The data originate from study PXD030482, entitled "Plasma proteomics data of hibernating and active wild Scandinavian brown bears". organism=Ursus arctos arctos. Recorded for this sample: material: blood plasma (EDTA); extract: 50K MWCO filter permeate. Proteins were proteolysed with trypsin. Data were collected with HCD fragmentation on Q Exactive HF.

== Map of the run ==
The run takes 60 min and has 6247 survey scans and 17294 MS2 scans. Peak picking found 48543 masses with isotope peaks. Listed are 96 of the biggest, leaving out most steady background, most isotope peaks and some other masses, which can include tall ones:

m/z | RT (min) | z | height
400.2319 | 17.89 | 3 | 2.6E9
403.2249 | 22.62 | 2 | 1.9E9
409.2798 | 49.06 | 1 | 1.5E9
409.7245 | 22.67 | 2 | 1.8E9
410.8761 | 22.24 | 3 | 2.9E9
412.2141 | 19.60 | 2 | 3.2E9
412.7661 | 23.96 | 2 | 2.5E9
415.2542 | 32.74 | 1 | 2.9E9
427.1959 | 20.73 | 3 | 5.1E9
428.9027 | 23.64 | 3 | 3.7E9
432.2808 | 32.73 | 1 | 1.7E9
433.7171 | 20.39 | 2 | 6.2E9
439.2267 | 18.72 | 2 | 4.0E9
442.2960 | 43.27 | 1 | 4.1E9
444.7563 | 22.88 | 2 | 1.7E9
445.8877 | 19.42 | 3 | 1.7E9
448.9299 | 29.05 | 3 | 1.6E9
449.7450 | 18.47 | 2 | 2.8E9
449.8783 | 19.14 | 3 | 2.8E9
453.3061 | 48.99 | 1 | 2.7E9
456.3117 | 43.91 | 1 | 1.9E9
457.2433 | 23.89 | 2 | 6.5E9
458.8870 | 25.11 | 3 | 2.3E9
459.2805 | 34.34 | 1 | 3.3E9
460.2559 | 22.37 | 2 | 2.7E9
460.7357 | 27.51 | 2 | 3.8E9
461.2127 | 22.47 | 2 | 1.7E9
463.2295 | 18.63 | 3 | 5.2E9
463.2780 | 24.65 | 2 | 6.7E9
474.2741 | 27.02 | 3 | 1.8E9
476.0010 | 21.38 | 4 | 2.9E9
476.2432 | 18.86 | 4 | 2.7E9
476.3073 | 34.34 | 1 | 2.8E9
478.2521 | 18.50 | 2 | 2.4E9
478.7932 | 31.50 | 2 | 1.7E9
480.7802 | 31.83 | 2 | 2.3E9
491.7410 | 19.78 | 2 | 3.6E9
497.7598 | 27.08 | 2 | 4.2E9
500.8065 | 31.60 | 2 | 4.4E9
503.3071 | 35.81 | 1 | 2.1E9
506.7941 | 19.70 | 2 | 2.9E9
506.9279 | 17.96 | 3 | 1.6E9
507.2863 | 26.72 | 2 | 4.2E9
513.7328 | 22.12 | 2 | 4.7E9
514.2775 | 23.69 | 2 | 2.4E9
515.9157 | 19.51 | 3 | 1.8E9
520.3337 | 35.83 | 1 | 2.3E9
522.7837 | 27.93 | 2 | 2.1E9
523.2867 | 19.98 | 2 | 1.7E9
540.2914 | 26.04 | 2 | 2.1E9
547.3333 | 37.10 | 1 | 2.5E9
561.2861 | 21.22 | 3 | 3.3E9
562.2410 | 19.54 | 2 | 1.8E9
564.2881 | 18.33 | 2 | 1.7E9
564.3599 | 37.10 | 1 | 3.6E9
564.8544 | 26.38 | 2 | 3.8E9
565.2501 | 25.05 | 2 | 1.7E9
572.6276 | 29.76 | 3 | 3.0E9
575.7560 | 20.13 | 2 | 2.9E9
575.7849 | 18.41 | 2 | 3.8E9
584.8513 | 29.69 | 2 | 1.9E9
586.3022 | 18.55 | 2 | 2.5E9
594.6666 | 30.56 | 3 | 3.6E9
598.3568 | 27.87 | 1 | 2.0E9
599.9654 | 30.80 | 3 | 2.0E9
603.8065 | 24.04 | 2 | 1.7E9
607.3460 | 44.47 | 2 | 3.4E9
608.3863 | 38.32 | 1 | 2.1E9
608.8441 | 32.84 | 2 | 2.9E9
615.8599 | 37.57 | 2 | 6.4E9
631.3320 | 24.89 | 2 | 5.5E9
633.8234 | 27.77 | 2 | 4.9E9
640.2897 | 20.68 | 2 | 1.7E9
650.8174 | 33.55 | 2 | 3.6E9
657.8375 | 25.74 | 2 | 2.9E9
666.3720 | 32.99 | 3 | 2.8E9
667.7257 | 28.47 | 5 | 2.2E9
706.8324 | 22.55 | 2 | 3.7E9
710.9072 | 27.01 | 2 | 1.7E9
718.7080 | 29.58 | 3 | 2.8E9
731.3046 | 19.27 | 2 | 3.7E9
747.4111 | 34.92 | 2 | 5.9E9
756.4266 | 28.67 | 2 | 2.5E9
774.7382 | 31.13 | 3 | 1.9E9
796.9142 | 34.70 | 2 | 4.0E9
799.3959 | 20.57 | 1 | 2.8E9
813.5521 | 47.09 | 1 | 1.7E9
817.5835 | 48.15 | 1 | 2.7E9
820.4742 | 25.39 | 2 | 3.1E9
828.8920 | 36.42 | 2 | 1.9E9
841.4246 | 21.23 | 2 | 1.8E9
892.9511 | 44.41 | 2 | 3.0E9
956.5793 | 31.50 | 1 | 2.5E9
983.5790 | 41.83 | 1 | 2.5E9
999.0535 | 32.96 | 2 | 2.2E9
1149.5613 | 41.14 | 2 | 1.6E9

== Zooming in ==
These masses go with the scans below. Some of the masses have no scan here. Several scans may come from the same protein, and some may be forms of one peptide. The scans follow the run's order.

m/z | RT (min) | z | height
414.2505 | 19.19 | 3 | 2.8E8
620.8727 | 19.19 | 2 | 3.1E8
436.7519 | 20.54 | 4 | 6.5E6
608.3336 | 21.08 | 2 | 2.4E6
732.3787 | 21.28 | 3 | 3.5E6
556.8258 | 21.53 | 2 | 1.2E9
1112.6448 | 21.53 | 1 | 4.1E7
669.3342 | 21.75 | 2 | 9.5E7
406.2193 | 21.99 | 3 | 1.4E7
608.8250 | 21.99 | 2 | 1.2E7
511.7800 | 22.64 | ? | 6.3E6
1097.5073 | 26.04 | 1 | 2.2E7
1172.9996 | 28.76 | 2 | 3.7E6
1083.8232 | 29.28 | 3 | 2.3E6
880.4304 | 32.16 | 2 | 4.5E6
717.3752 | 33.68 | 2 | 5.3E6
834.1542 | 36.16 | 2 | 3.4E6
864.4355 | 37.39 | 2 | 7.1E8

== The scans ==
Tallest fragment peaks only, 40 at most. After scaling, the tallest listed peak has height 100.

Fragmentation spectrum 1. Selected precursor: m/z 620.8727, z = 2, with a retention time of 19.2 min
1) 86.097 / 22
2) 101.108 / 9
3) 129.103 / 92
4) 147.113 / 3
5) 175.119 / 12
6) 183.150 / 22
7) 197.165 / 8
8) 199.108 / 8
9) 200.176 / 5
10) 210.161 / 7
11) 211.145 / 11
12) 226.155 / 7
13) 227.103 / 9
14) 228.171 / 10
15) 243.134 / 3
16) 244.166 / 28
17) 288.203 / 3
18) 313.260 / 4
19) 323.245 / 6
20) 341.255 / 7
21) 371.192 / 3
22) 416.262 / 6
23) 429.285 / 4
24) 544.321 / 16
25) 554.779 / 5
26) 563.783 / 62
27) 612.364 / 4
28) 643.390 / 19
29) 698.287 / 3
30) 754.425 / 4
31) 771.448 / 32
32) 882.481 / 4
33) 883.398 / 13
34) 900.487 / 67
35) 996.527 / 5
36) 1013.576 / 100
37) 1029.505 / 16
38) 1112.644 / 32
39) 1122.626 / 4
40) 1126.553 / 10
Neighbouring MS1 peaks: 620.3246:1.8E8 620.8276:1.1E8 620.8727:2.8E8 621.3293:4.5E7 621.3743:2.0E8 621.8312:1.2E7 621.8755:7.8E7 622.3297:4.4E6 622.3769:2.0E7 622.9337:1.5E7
Peak identities: 86.097 [immonium L/I]; 101.108 [a1]; 175.119 [y1]; 200.176 [a2]; 210.161 [b2-18]; 211.145 [b2-17]; 228.171 [b2]; 243.134 [internal IE]; 288.203 [y2]; 313.260 [a3]; 323.245 [b3-18]; 341.255 [b3]; 371.192 [internal IEQ]; 416.262 [y3]; 544.321 [y4]; 612.364 [parent-17(2+)]; 643.390 [y5]; 754.425 [y6-17]; 771.448 [y6]; 882.481 [y7-18]; 900.487 [y7]; 1013.576 [y8]; 1112.644 [y9]
Ranked matches: {"KVIEQVQQIR": 0.99}
Protein: Fibrinogen alpha chain (A0A452RFM8, Ursus americanus)

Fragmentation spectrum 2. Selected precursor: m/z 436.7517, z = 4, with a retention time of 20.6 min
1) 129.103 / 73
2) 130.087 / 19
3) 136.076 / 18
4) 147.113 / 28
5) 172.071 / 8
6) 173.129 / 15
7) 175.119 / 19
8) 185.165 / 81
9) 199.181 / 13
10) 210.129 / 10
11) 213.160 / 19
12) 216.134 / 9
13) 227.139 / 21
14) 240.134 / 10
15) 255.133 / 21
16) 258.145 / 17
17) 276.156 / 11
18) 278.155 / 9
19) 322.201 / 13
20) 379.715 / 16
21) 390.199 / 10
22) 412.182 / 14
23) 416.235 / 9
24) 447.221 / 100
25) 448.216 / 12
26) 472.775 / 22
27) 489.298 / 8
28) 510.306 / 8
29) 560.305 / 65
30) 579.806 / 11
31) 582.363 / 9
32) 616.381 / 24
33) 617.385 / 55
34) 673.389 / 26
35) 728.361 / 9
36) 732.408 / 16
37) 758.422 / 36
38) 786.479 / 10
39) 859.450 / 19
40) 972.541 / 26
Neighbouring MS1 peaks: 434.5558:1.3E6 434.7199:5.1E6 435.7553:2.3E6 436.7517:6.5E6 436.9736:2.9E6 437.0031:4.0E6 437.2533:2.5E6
Peak identities: 129.103 [y1-18]; 130.087 [y1-17]; 147.113 [y1]; 172.071 [internal GN]; 185.165 [a2]; 213.160 [b2]; 216.134 [internal SK]; 258.145 [y2-18]; 276.156 [y2]; 390.199 [y3]; 447.221 [y4]; 560.305 [y5]; 673.389 [y6]; 786.479 [y7]
Ranked matches: {"LVTSKGDKELLIGNEK": 0.99}
Protein: Fibrinogen alpha chain (A0A452RFM8, Ursus americanus)

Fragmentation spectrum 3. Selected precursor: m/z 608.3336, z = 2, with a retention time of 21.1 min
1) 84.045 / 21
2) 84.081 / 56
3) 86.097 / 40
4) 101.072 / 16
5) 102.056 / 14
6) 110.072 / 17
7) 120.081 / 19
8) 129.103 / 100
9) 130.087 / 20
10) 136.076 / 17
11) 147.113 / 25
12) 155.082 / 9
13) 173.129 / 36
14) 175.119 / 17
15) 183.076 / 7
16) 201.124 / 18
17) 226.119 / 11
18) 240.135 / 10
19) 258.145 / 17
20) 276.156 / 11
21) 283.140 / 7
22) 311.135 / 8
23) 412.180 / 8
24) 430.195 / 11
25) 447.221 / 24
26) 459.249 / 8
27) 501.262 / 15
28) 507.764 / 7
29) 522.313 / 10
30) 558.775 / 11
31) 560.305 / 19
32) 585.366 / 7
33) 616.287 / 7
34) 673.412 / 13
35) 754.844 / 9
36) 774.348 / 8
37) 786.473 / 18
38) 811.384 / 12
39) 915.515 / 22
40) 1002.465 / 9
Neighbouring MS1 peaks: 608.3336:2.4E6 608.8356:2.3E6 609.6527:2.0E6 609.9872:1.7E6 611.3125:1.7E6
Compared with scan 2, the neutral mass is about 528.33 Da lighter. Recurring here: that scan's y1, y2, y4, y5 and y7.
Peak identities: 84.045 [immonium E-18]; 84.081 [immonium K-17]; 86.097 [immonium L/I]; 102.056 [immonium E]; 129.103 [y1-18]; 130.087 [y1-17]; 147.113 [y1]; 258.145 [y2-18]; 276.156 [y2]; 283.140 [b3-18]; 412.180 [b4-18]; 430.195 [b4]; 447.221 [y4]; 522.313 [y9(2+)]; 560.305 [y5]; 786.473 [y7]; 915.515 [y8]
Ranked matches: {"GDKELLIGNEK": 0.99}
Protein: Fibrinogen alpha chain (A0A452RFM8, Ursus americanus)

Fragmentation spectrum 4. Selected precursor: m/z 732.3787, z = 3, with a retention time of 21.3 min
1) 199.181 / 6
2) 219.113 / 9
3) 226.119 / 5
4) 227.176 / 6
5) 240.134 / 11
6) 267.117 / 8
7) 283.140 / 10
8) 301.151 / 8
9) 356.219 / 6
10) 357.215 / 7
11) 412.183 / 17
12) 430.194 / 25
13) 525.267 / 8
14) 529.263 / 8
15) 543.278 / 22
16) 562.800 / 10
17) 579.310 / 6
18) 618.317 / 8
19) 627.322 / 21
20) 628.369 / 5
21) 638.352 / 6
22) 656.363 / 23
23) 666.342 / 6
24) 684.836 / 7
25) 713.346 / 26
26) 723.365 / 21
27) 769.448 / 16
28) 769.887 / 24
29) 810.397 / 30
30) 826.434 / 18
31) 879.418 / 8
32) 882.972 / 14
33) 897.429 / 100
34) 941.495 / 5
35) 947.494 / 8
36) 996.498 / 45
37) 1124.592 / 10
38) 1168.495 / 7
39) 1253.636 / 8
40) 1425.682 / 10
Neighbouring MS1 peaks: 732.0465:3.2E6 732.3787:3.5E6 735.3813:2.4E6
Peak identities: 199.181 [internal LL-28]; 227.176 [internal LL]; 283.140 [b3-18]; 301.151 [b3]; 356.219 [internal ELL]; 357.215 [internal EKV]; 412.183 [b4-18]; 430.194 [b4]; 525.267 [b5-18]; 543.278 [b5]; 562.800 [y11(2+)]; 579.310 [y5]; 618.317 [y12-18(2+)]; 627.322 [y12(2+)]; 628.369 [a6]; 638.352 [b6-18]; 656.363 [b6]; 666.342 [y6]; 684.836 [y13(2+)]; 713.346 [y14(2+)]; 723.365 [y7]; 769.448 [b7]; 769.887 [y15(2+)]; 810.397 [y8]; 826.434 [y16(2+)]; 879.418 [y9-18]; 882.972 [y17(2+)]; 897.429 [y9]; 941.495 [b9]; 947.494 [y18(2+)]; 996.498 [y10]; 1124.592 [y11]; 1253.636 [y12]; 1425.682 [y14]
Ranked matches: {"GDKELLIGN(deam)EKVSSGSTTTTR at M+1": 0.90}
Protein: Fibrinogen alpha chain (A0A452RFM8, Ursus americanus)

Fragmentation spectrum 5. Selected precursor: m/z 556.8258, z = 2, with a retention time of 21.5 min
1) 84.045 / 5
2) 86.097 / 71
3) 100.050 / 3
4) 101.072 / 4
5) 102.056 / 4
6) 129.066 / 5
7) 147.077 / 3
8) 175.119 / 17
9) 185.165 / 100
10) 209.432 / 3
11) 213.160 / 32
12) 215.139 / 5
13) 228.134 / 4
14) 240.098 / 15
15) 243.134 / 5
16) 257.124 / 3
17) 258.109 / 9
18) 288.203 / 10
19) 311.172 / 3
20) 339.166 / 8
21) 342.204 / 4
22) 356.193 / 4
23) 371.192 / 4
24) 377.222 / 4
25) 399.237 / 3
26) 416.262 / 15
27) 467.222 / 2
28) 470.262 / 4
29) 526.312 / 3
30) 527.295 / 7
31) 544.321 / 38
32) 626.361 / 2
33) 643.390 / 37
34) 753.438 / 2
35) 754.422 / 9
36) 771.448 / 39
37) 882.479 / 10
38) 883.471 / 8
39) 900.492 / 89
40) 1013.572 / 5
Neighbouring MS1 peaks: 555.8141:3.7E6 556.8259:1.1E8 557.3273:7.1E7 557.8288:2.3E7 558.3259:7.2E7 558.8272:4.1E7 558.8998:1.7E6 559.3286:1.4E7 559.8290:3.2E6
Relative to scan 1, the neutral mass is about 128.09 Da lighter. Recurring here: scan 1's y1, y2, y3, y4, y5, y6, y7 and y8. Shifted by that mass: scan 1's b3 to 213.160 (b2 here).
Peak identities: 84.045 [immonium E-18]; 86.097 [immonium L/I]; 101.072 [immonium Q]; 102.056 [immonium E]; 175.119 [y1]; 185.165 [a2]; 213.160 [b2]; 215.139 [internal IE-28]; 228.134 [internal QV]; 240.098 [internal EQ-18]; 243.134 [internal IE]; 257.124 [internal QQ]; 258.109 [internal EQ]; 288.203 [y2]; 342.204 [b3]; 356.193 [internal QVQ]; 371.192 [internal IEQ]; 399.237 [y3-17]; 416.262 [y3]; 470.262 [b4]; 526.312 [y4-18]; 527.295 [y4-17]; 544.321 [y4]; 626.361 [y5-17]; 643.390 [y5]; 754.422 [y6-17]; 771.448 [y6]; 882.479 [y7-18]; 883.471 [y7-17]; 900.492 [y7]; 1013.572 [y8]
Ranked matches: {"VIEQVQQIR": 0.99}
Protein: Fibrinogen alpha chain (A0A452RFM8, Ursus americanus)

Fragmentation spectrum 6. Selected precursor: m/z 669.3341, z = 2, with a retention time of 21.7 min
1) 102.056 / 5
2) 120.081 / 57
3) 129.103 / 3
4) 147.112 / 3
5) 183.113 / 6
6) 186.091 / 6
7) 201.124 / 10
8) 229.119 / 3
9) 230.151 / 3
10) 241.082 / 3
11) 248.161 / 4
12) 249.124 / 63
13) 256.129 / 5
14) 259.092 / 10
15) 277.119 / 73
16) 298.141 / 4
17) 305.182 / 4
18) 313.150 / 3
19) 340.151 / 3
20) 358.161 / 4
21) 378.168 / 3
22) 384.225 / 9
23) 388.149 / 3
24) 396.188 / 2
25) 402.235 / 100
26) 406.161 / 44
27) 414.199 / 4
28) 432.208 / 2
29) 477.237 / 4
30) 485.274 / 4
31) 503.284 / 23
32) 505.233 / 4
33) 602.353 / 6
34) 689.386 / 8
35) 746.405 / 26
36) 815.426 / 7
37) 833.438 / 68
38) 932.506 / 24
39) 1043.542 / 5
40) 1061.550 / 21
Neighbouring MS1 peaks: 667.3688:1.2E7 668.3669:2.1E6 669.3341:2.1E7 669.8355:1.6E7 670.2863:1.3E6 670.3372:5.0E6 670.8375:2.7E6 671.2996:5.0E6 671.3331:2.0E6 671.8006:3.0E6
Peak identities: 102.056 [immonium E]; 120.081 [immonium F]; 129.103 [y1-18]; 147.112 [y1]; 183.113 [internal VT-18]; 201.124 [internal VT]; 229.119 [internal EV]; 230.151 [y2-18]; 241.082 [internal EE-18]; 248.161 [y2]; 249.124 [a2]; 256.129 [internal TPG]; 259.092 [internal EE]; 277.119 [b2]; 305.182 [y3]; 340.151 [internal EEV-18]; 358.161 [internal EEV]; 378.168 [a3]; 384.225 [y4-18]; 388.149 [b3-18]; 402.235 [y4]; 406.161 [b3]; 477.237 [a4]; 485.274 [y5-18]; 503.284 [y5]; 505.233 [b4]; 602.353 [y6]; 689.386 [y7]; 746.405 [y8]; 815.426 [y9-18]; 833.438 [y9]; 932.506 [y10]; 1043.542 [y11-18]; 1061.550 [y11]
Ranked matches: {"FEEVSGSVTPGTK": 0.99}
Protein: Fibrinogen alpha chain (A0A452RFM8, Ursus americanus)

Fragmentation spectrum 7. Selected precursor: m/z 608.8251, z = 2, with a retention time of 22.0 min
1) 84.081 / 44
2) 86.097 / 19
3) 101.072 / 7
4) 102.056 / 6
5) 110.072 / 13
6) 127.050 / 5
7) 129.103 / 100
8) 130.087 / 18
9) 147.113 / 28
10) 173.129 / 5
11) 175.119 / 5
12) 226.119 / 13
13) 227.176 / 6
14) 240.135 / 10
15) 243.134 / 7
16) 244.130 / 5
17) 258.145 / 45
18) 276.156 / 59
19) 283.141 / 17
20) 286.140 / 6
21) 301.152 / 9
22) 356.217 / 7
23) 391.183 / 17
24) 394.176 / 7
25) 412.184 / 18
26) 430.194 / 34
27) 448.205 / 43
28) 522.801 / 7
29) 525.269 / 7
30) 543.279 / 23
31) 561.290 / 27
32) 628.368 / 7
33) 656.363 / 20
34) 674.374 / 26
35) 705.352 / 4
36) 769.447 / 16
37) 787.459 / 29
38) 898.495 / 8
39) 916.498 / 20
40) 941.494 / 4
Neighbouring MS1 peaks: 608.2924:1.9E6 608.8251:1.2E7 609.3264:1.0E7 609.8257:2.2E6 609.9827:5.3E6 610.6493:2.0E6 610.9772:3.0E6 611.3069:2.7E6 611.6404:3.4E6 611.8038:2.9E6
Relative to scan 3, the neutral mass is about 0.98 Da heavier. Recurring here: scan 3's b4, y1 and y2. Moved by the same mass, divided by the ion's charge: that scan's y4 to 448.205, y5 to 561.290, y7 to 787.459, y8 to 916.498, y9(2+) to 522.801.
Peak identities: 84.081 [immonium K-17]; 86.097 [immonium L/I]; 102.056 [immonium E]; 129.103 [y1-18]; 130.087 [y1-17]; 147.113 [y1]; 227.176 [internal LL]; 243.134 [internal EL]; 244.130 [internal DK]; 258.145 [y2-18]; 276.156 [y2]; 283.141 [b3-18]; 286.140 [internal IGN(deam)]; 301.152 [b3]; 356.217 [internal ELL]; 391.183 [y3]; 412.184 [b4-18]; 430.194 [b4]; 448.205 [y4]; 522.801 [y9(2+)]; 525.269 [b5-18]; 543.279 [b5]; 561.290 [y5]; 628.368 [a6]; 656.363 [b6]; 674.374 [y6]; 769.447 [b7]; 787.459 [y7]; 898.495 [y8-18]; 916.498 [y8]; 941.494 [b9]
Ranked matches: {"GDKELLIGN(deam)EK": 0.99}
Protein: Fibrinogen alpha chain (A0A452RFM8, Ursus americanus)

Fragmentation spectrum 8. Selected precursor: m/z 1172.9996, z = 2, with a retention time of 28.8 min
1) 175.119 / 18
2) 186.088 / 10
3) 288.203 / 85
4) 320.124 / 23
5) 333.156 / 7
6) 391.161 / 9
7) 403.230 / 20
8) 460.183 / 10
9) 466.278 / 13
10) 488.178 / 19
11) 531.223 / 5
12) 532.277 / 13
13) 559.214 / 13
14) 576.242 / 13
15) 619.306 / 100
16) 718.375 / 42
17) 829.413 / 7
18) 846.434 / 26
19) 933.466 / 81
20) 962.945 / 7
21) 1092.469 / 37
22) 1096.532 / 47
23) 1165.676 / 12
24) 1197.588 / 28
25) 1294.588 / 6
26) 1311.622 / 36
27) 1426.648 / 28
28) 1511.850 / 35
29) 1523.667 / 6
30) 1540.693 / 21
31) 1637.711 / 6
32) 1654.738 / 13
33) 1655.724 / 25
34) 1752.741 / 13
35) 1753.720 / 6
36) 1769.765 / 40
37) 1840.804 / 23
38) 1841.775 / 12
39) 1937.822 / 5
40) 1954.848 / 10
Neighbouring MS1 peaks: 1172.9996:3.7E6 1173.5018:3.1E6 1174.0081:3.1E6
Peak identities: 175.119 [y1]; 186.088 [internal AN]; 288.203 [y2]; 320.124 [b3]; 333.156 [internal FAN]; 391.161 [b4]; 403.230 [y3]; 488.178 [b5-17]; 532.277 [y4]; 559.214 [b6-17]; 576.242 [b6]; 619.306 [y5]; 718.375 [y6]; 829.413 [y7-17]; 846.434 [y7]; 933.466 [y8]; 1096.532 [y9]; 1197.588 [y10]; 1294.588 [y11-17]; 1311.622 [y11]; 1426.648 [y12]; 1523.667 [y13-17]; 1540.693 [y13]; 1637.711 [y14-17]; 1654.738 [y14]; 1752.741 [y15-17]; 1769.765 [y15]; 1840.804 [y16]; 1937.822 [y17-17]; 1954.848 [y17]
Ranked matches: {"GDFANAN(deam)NNDNTYSQVSEDLR": 0.65, "GDFANANN(deam)NDNTYSQVSEDLR": 0.35}
Protein: Fibrinogen alpha chain (A0A452RFM8, Ursus americanus)

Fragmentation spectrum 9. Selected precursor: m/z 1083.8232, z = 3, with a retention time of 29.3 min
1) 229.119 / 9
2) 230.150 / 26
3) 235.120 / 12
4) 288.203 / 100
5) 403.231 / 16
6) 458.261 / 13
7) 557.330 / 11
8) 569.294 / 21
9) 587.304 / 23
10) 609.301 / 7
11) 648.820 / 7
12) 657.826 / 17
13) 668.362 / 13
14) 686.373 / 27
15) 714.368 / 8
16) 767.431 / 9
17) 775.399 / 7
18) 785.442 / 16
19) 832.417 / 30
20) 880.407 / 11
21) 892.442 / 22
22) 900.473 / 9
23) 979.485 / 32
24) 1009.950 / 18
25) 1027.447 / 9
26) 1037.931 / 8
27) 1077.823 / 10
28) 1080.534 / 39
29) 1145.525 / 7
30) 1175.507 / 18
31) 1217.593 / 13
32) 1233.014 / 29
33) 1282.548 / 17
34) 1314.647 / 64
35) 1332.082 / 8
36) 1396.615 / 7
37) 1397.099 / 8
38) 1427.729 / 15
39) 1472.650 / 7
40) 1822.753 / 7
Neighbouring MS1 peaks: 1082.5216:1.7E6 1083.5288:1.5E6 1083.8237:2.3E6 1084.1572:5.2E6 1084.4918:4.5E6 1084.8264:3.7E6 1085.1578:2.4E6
Peak identities: 229.119 [b2]; 230.150 [internal TK]; 235.120 [internal PH]; 288.203 [y2]; 403.231 [y3]; 458.261 [b4]; 569.294 [b5-18]; 587.304 [b5]; 609.301 [y11(2+)]; 648.820 [y12-18(2+)]; 657.826 [y12(2+)]; 668.362 [b6-18]; 686.373 [b6]; 714.368 [y13(2+)]; 767.431 [b7-18]; 775.399 [y7]; 785.442 [b7]; 832.417 [y8]; 880.407 [y16(2+)]; 900.473 [b8]; 979.485 [y9]; 1009.950 [y19(2+)]; 1077.823 [parent-18(3+)]; 1080.534 [y10]; 1175.507 [y22(2+)]; 1217.593 [y11]; 1233.014 [y23(2+)]; 1282.548 [y24(2+)]; 1314.647 [y12]; 1332.082 [y25(2+)]; 1396.615 [y26(2+)]; 1427.729 [y13]; 1472.650 [b14-18]
Ranked matches: {"EVTKEVVN(deam)SEDGSDC(cam)GDLPHTFGGSLDDIR": 0.99}
Protein: Fibrinogen alpha chain (A0A452RFM8, Ursus americanus)

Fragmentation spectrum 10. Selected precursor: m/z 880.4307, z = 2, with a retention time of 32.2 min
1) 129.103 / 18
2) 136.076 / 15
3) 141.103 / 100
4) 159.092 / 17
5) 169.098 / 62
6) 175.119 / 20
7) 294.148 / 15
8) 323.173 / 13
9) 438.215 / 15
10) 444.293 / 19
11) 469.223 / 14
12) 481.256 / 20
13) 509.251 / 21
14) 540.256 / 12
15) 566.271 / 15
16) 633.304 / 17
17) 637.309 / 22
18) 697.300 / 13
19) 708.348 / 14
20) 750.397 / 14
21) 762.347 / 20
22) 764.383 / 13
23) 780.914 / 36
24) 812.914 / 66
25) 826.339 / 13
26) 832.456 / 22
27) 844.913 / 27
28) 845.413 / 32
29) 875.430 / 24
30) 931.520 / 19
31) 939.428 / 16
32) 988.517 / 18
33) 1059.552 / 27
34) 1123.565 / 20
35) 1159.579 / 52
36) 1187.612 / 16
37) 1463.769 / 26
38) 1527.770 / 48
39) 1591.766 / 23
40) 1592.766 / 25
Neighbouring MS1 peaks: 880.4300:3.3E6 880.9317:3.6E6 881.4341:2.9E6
Peak identities: 129.103 [y1-18]; 141.103 [a2]; 159.092 [immonium W]; 169.098 [b2]; 294.148 [y2]; 323.173 [b4]; 438.215 [internal PPGW]; 469.223 [internal PGWQ]; 481.256 [a5]; 509.251 [b5]; 540.256 [internal PGWQA]; 566.271 [internal PPGWQ]; 633.304 [y5-64]; 637.309 [b6]; 697.300 [y5]; 708.348 [b7]; 762.347 [y6-64]; 812.914 [y14-64(2+)]; 826.339 [y6]; 844.913 [y14(2+)]; 845.413 [y14(2+) M+1]; 875.430 [y7-64]; 939.428 [y7]; 988.517 [y8-64]; 1059.552 [y9-64]; 1187.612 [y10-64]; 1527.770 [y13-64]; 1591.766 [y13]; 1592.766 [y13 M+1]
Ranked matches: {"APPGWQALLEM(ox)QQM(ox)K": 0.99}
Protein: Fibrinogen alpha chain (A0A452RFM8, Ursus americanus)

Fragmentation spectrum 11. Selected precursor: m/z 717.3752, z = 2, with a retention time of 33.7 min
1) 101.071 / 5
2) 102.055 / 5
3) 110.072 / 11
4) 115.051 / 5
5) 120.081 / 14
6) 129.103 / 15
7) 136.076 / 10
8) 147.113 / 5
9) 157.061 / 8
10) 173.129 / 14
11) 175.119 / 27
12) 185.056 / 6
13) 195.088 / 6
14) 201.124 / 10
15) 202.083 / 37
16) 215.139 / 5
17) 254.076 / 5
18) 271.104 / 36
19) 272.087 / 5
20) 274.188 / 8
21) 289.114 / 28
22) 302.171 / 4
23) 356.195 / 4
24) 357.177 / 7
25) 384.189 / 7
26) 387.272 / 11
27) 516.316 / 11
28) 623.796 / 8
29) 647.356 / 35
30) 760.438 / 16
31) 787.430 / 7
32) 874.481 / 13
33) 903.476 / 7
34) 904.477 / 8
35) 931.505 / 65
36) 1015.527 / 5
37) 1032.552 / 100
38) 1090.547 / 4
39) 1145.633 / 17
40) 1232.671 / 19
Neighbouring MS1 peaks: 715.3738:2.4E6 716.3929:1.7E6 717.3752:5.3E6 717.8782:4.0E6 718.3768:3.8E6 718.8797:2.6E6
Peak identities: 102.055 [immonium E]; 173.129 [internal SL-28]; 175.119 [y1]; 185.056 [b2-17]; 201.124 [internal SL]; 202.083 [b2]; 215.139 [internal LT]; 271.104 [b3-18]; 272.087 [b3-17]; 274.188 [y2]; 289.114 [b3]; 302.171 [internal SLT]; 384.189 [b4-18]; 387.272 [y3]; 516.316 [y4]; 647.356 [y5]; 760.438 [y6]; 874.481 [y7]; 931.505 [y8]; 1015.527 [y9-17]; 1032.552 [y9]; 1145.633 [y10]; 1232.671 [y11]
Ranked matches: {"SNSLTGNIMEIVR": 0.99}
Protein: Fibrinogen alpha chain (A0A452RFM8, Ursus americanus)

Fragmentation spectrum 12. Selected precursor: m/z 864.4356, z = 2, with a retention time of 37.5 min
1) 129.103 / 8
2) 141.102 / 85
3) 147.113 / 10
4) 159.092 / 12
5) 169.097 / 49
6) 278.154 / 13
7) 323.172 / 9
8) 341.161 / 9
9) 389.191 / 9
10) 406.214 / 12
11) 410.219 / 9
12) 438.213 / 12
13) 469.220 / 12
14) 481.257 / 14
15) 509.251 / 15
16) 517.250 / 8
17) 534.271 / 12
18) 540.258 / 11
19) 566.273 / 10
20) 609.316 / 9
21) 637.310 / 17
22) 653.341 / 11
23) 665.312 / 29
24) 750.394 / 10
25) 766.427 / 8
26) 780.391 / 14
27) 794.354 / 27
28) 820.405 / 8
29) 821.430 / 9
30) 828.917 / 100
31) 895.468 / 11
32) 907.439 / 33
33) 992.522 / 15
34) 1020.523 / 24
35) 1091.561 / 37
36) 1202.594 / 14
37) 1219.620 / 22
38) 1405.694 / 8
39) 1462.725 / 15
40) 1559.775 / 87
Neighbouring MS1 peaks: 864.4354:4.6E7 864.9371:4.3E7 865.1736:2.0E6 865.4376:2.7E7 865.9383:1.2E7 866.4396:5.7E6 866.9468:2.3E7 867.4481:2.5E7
Against scan 10, this peptide measures about 31.99 Da lighter. Shared peaks include that scan's b2, b4, b5 and b6. Moved by the same mass, divided by the ion's charge: scan 10's y5 to 665.312, y6 to 794.354, y7 to 907.439, y13 to 1559.775, y14(2+) to 828.917.
Peak identities: 129.103 [y1-18]; 141.102 [a2]; 147.113 [y1]; 159.092 [immonium W]; 169.097 [b2]; 278.154 [y2]; 323.172 [b4]; 341.161 [internal PGW]; 389.191 [y3-17]; 406.214 [y3]; 438.213 [internal PPGW]; 469.220 [internal PGWQ]; 481.257 [a5]; 509.251 [b5]; 517.250 [y4-17]; 534.271 [y4]; 540.258 [internal PGWQA]; 566.273 [internal PPGWQ]; 609.316 [a6]; 637.310 [b6]; 653.341 [internal PGWQAL]; 665.312 [y5]; 780.391 [y13(2+)]; 794.354 [y6]; 820.405 [y14-17(2+)]; 821.430 [b8]; 828.917 [y14(2+)]; 907.439 [y7]; 1020.523 [y8]; 1091.561 [y9]; 1202.594 [y10-17]; 1219.620 [y10]; 1405.694 [y11]; 1462.725 [y12]; 1559.775 [y13]
Ranked matches: {"APPGWQALLEMQQMK": 0.99}
Protein: Fibrinogen alpha chain (A0A452RFM8, Ursus americanus)

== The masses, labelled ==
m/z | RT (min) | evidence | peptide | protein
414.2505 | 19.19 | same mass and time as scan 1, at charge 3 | KVIEQVQQIR | Fibrinogen alpha chain (A0A452RFM8)
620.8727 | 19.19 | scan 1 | KVIEQVQQIR | Fibrinogen alpha chain (A0A452RFM8)
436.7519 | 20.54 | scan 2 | LVTSKGDKELLIGNEK | Fibrinogen alpha chain (A0A452RFM8)
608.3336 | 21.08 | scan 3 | GDKELLIGNEK | Fibrinogen alpha chain (A0A452RFM8)
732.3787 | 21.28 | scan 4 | GDKELLIGN(deam)EKVSSGSTTTTR at M+1 | Fibrinogen alpha chain (A0A452RFM8)
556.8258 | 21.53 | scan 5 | VIEQVQQIR | Fibrinogen alpha chain (A0A452RFM8)
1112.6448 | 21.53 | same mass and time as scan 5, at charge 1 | VIEQVQQIR | Fibrinogen alpha chain (A0A452RFM8)
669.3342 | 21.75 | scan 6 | FEEVSGSVTPGTK | Fibrinogen alpha chain (A0A452RFM8)
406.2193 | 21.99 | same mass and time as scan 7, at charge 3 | GDKELLIGN(deam)EK | Fibrinogen alpha chain (A0A452RFM8)
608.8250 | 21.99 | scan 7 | GDKELLIGN(deam)EK | Fibrinogen alpha chain (A0A452RFM8)
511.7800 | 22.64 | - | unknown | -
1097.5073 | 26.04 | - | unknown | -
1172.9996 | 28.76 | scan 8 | GDFANAN(deam)NNDNTYSQVSEDLR (site uncertain) | Fibrinogen alpha chain (A0A452RFM8)
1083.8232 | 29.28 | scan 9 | EVTKEVVN(deam)SEDGSDC(cam)GDLPHTFGGSLDDIR | Fibrinogen alpha chain (A0A452RFM8)
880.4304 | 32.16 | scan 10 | APPGWQALLEM(ox)QQM(ox)K | Fibrinogen alpha chain (A0A452RFM8)
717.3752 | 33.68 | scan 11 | SNSLTGNIMEIVR | Fibrinogen alpha chain (A0A452RFM8)
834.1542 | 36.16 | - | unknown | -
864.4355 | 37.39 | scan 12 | APPGWQALLEMQQMK | Fibrinogen alpha chain (A0A452RFM8)

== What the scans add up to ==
- Scans 1, 2, 3, 4, 5, 6, 7, 8, 9, 10, 11 and 12: 10 peptides of Fibrinogen alpha chain (A0A452RFM8, Ursus americanus). These scans cover residues 102-135, 144-153, 244-258, 613-625, 633-658 and 677-706 of its 1064 residues.